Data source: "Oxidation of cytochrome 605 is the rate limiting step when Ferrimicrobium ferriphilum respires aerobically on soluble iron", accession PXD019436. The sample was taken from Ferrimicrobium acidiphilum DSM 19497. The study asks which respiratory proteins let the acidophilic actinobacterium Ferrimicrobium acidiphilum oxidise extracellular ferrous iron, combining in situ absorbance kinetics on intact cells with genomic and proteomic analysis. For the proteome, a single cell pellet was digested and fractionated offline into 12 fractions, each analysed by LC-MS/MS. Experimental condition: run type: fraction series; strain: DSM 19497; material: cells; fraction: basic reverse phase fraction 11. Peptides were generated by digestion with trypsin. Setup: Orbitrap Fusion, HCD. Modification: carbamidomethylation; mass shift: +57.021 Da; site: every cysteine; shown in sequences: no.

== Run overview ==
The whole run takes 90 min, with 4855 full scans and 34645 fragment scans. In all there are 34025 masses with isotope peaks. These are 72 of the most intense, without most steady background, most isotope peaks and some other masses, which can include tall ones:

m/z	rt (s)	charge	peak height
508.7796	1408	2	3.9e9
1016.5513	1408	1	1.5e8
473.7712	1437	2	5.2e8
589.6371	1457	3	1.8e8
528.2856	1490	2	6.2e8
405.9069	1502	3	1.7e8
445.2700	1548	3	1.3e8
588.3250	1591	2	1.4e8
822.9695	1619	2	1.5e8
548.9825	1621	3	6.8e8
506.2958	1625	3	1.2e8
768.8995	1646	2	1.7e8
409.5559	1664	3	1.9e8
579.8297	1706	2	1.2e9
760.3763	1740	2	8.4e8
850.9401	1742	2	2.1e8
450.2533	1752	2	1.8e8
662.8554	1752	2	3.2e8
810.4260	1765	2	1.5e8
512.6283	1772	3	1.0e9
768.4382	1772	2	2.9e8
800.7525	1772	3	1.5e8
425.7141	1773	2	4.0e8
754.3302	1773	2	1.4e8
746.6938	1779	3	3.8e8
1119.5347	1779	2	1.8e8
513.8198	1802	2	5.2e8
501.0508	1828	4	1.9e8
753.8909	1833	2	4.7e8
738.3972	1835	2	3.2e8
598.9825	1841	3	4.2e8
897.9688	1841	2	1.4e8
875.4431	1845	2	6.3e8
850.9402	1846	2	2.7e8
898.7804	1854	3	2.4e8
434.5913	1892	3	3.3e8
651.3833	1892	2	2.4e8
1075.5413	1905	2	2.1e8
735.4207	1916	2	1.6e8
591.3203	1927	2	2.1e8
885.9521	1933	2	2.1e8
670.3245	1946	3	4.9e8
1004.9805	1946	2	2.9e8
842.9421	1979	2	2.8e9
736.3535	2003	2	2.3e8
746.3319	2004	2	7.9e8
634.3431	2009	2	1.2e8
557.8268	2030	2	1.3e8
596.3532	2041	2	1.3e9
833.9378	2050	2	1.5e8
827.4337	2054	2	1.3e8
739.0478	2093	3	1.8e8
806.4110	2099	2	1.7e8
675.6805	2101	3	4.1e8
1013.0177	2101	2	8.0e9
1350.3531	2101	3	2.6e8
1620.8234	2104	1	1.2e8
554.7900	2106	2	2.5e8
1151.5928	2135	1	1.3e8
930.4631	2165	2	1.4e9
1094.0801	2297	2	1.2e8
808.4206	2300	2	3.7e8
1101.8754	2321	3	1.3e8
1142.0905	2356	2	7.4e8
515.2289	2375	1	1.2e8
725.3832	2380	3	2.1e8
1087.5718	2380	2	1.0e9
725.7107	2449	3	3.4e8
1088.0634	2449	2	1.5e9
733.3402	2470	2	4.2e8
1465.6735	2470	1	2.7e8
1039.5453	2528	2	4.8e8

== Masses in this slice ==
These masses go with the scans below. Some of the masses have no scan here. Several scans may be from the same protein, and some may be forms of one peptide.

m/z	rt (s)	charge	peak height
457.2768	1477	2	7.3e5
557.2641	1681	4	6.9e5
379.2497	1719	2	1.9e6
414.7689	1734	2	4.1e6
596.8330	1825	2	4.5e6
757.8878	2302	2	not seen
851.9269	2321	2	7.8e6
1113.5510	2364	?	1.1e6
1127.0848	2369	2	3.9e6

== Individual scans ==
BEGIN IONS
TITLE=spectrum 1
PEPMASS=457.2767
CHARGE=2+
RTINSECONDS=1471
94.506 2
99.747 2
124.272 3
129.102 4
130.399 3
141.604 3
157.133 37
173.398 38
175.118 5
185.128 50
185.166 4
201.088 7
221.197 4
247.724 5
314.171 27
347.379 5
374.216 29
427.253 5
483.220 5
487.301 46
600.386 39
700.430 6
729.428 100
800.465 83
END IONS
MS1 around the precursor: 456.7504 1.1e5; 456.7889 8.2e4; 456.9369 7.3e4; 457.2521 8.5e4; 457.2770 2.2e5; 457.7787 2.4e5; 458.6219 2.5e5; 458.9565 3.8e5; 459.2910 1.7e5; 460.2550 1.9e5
Putative IDs:
#1 IAEILAQR | 99%
From: DNA-binding transcriptional regulator EnvR (FEAC_11760, A0A0D8FUU7)
Annotated peaks: 157.133 a2 | 175.118 y1 | 185.128 b2 | 201.088 internal-AE | 314.171 b3 | 374.216 y3 | 427.253 b4 | 487.301 y4 | 600.386 y5 | 729.428 y6 | 800.465 y7

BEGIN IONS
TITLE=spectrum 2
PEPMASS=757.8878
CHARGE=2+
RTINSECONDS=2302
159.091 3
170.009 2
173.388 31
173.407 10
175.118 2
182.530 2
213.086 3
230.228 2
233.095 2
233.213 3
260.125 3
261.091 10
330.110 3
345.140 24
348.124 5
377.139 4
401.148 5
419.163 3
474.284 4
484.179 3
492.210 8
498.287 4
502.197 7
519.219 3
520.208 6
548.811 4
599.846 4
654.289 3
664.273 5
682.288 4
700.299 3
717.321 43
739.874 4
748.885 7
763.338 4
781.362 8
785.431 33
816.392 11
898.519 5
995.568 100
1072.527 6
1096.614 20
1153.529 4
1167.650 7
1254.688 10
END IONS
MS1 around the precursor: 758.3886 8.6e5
Putative IDs:
#1 MESATPIPVDLWR | 99%
From: Acyl-CoA dehydrogenase (acdA1, A0A0D8FY89)
Annotated peaks: 159.091 Imm-W | 175.118 y1 | 233.095 a2 | 260.125 internal-SAT | 261.091 b2 | 330.110 b3-H2O | 348.124 b3 | 401.148 b4-H2O | 419.163 b4 | 474.284 y3 | 492.210 a5 | 498.287 y8(2+) | 502.197 b5-H2O | 520.208 b5 | 548.811 y9(2+) | 748.885 prec-H2O(2+) | 785.431 y6 | 898.519 y7 | 995.568 y8 | 1096.614 y9 | 1167.650 y10 | 1254.688 y11

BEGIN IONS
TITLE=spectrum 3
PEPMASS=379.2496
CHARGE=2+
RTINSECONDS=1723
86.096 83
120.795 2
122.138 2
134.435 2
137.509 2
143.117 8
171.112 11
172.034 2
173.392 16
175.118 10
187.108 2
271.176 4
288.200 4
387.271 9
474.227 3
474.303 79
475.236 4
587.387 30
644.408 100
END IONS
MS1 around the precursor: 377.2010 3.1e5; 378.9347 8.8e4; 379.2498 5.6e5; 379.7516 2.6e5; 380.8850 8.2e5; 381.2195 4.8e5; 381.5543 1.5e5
Putative IDs:
#1 LGISVLR | 99%
From: DNA-binding transcriptional regulator EnvR (FEAC_11760, A0A0D8FUU7)
Annotated peaks: 86.096 Imm-L/I | 143.117 a2 | 171.112 b2 | 175.118 y1 | 187.108 internal-SV | 271.176 y2-NH3 | 288.200 y2 | 387.271 y3 | 474.303 y4 | 587.387 y5 | 644.408 y6

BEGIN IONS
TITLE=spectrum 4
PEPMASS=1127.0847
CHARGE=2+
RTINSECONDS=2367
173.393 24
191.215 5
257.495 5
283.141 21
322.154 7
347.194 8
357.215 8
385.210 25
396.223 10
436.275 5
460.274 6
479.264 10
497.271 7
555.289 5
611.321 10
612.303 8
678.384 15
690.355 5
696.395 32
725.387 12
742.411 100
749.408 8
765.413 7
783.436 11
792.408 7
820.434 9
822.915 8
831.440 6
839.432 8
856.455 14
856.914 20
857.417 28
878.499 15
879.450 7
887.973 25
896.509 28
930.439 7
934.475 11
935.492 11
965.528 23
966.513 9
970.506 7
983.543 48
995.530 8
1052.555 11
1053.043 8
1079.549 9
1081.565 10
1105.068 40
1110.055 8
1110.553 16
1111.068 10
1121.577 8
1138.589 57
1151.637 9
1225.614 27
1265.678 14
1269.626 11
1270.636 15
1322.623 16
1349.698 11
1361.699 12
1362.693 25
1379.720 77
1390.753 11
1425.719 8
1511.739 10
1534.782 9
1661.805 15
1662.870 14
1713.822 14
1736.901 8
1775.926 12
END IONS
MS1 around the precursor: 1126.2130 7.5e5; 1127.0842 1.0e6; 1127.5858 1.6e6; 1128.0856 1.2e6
Putative IDs: no peptide assigned

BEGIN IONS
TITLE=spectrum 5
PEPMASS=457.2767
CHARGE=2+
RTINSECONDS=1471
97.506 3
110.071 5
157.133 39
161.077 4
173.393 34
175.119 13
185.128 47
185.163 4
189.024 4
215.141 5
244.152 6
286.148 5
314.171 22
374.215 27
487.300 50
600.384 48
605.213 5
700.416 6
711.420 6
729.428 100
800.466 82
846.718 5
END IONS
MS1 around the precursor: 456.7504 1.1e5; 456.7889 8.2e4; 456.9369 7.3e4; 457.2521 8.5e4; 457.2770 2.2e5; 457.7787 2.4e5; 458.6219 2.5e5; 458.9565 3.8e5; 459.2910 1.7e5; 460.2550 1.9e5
Same precursor as scan 1 and at about the same time. The peaks in common include scan 1's b2, b3, y1, y3, y4, y5, y6 and y7.
Putative IDs:
#1 IAEILAQR | 99%
From: DNA-binding transcriptional regulator EnvR (FEAC_11760, A0A0D8FUU7)
Annotated peaks: 157.133 a2 | 175.119 y1 | 185.128 b2 | 244.152 y4(2+) | 286.148 y2-NH3 | 314.171 b3 | 374.215 y3 | 487.300 y4 | 600.384 y5 | 711.420 y6-H2O | 729.428 y6 | 800.466 y7

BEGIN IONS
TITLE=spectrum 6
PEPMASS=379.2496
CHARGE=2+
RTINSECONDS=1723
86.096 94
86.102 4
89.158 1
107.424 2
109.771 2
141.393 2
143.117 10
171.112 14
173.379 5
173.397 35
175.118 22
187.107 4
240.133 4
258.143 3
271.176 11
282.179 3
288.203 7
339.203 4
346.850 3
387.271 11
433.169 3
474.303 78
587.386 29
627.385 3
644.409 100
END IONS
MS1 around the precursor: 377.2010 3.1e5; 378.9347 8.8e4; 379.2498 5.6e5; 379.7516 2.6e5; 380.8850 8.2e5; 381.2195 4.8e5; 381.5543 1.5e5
The same precursor as scan 3 and at about the same time. Recurring here: that scan's b2, y1, y2, y3, y4, y5 and y6.
Putative IDs:
#1 LGISVLR | 99%
From: DNA-binding transcriptional regulator EnvR (FEAC_11760, A0A0D8FUU7)
Annotated peaks: 86.096 Imm-L/I | 143.117 a2 | 171.112 b2 | 175.118 y1 | 187.107 internal-SV | 240.133 internal-GIS-H2O | 258.143 internal-GIS | 271.176 y2-NH3 | 288.203 y2 | 387.271 y3 | 474.303 y4 | 587.386 y5 | 627.385 y6-NH3 | 644.409 y6

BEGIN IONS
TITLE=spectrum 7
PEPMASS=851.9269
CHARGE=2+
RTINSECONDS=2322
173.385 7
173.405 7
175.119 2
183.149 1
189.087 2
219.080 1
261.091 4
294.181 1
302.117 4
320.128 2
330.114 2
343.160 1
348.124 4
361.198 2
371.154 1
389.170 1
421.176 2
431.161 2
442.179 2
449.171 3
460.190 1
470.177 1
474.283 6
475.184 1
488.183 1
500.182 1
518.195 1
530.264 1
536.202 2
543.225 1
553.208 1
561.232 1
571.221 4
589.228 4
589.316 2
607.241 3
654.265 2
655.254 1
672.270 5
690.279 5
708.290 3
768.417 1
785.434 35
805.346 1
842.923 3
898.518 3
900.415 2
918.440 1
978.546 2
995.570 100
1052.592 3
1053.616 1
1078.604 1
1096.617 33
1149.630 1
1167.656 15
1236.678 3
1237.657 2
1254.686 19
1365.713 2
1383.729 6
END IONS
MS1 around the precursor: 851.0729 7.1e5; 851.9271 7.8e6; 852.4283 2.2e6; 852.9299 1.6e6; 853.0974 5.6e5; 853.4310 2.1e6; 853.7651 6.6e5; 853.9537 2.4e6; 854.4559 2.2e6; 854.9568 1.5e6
Compared with scan 2, the neutral mass is about 188.08 Da heavier. Recurring here: that scan's y1, y3, y6, y7, y8, y9, y10 and y11. Moved by the same mass: that scan's b2 to 449.171 (b4 here), b3 to 536.202 (b5 here), b4 to 607.241 (b6 here), b5 to 708.290 (b7 here).
Putative IDs:
#1 TSMESATPIPVDLWR | 99%
From: Acyl-CoA dehydrogenase (acdA1, A0A0D8FY89)
Annotated peaks: 175.119 y1 | 189.087 b2 | 219.080 internal-SM | 261.091 internal-ME | 302.117 b3-H2O | 320.128 b3 | 330.114 internal-SME-H2O | 348.124 internal-SME | 361.198 y2 | 389.170 internal-ESAT | 421.176 a4 | 431.161 b4-H2O | 449.171 b4 | 474.283 y3 | 518.195 b5-H2O | 536.202 b5 | 589.228 b6-H2O | 589.316 y4 | 607.241 b6 | 690.279 b7-H2O | 708.290 b7 | 785.434 y6 | 805.346 b8 | 842.923 prec-H2O(2+) | 898.518 y7 | 900.415 b9-H2O | 978.546 y8-NH3 | 995.570 y8 | 1078.604 y9-H2O | 1096.617 y9 | 1167.656 y10 | 1236.678 y11-H2O | 1237.657 y11-NH3 | 1254.686 y11 | 1365.713 y12-H2O | 1383.729 y12

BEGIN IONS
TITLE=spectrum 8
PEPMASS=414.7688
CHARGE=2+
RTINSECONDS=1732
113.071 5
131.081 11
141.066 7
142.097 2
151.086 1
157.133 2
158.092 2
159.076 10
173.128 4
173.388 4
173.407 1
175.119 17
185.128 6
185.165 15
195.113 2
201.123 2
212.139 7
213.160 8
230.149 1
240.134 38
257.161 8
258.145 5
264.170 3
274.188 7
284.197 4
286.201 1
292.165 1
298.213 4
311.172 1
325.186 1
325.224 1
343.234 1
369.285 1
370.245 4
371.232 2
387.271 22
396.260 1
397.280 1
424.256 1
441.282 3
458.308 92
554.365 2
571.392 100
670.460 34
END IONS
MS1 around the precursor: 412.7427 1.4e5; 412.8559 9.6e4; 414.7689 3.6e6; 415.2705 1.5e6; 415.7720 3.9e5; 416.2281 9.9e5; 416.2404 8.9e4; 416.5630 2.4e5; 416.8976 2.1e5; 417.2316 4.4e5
Putative IDs:
#1 GTVLALVR | 99%
From: Acyl-CoA dehydrogenase (acdA1, A0A0D8FY89)
Annotated peaks: 131.081 a2 | 141.066 b2-H2O | 157.133 internal-LA-CO | 158.092 y1-NH3 | 159.076 b2 | 173.128 internal-TV-CO | 175.119 y1 | 185.128 internal-LA | 185.165 internal-VL-CO | 201.123 internal-TV | 213.160 internal-VL | 230.149 a3 | 240.134 b3-H2O | 257.161 y2-NH3 | 258.145 b3 | 274.188 y2 | 284.197 internal-VLA | 286.201 y5(2+) | 298.213 internal-LAL | 343.234 a4 | 370.245 y3-NH3 | 371.232 b4 | 387.271 y3 | 397.280 internal-VLAL | 424.256 b5-H2O | 441.282 y4-NH3 | 458.308 y4 | 554.365 y5-NH3 | 571.392 y5 | 670.460 y6

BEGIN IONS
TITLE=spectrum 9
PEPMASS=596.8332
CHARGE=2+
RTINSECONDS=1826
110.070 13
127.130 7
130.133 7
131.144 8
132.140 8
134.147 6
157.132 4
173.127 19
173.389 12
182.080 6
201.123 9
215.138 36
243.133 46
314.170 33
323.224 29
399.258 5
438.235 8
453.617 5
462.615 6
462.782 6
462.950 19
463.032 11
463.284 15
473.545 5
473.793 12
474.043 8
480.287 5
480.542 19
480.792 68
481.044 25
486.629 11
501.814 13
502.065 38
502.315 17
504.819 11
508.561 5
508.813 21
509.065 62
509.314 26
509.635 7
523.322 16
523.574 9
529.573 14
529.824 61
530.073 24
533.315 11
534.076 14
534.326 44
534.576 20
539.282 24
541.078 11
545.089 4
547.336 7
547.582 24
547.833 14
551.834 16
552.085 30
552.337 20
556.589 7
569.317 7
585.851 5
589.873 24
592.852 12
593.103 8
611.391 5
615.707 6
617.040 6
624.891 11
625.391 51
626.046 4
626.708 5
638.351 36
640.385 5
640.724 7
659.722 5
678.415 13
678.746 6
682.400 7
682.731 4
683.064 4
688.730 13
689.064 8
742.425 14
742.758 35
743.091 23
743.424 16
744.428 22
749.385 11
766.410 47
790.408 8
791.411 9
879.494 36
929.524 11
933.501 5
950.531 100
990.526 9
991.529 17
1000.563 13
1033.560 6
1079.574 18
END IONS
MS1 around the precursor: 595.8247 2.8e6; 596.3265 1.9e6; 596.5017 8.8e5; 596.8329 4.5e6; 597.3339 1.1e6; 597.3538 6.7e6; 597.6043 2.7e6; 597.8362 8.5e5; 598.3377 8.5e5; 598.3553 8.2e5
Putative IDs:
#1 LEALQVTGSFK | 99%
From: Phenylserine dehydratase (psdht, A0A0D8FXN4)
Annotated peaks: 215.138 a2 | 243.133 b2 | 314.170 b3 | 438.235 y4 | 539.282 y5 | 638.351 y6 | 749.385 y7-NH3 | 766.410 y7 | 879.494 y8 | 933.501 y9-NH3 | 950.531 y9 | 1079.574 y10

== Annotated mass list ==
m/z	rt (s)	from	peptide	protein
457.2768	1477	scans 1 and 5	IAEILAQR	DNA-binding transcriptional regulator EnvR (A0A0D8FUU7)
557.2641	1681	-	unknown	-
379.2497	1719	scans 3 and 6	LGISVLR	DNA-binding transcriptional regulator EnvR (A0A0D8FUU7)
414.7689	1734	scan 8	GTVLALVR	acdA1
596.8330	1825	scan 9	LEALQVTGSFK	psdht
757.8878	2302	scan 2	MESATPIPVDLWR	acdA1
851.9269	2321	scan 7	TSMESATPIPVDLWR	acdA1
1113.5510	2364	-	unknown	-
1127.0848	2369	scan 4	unknown	-

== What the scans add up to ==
- Scans 1, 3, 5 and 6: 2 peptides of DNA-binding transcriptional regulator EnvR (FEAC_11760, A0A0D8FUU7). These scans cover residues 137-144 and 161-167 of its 214 residues.
- Scans 2, 7 and 8: 3 peptides of Acyl-CoA dehydrogenase (acdA1, A0A0D8FY89). These scans cover residues 35-49 and 176-183 of its 373 residues.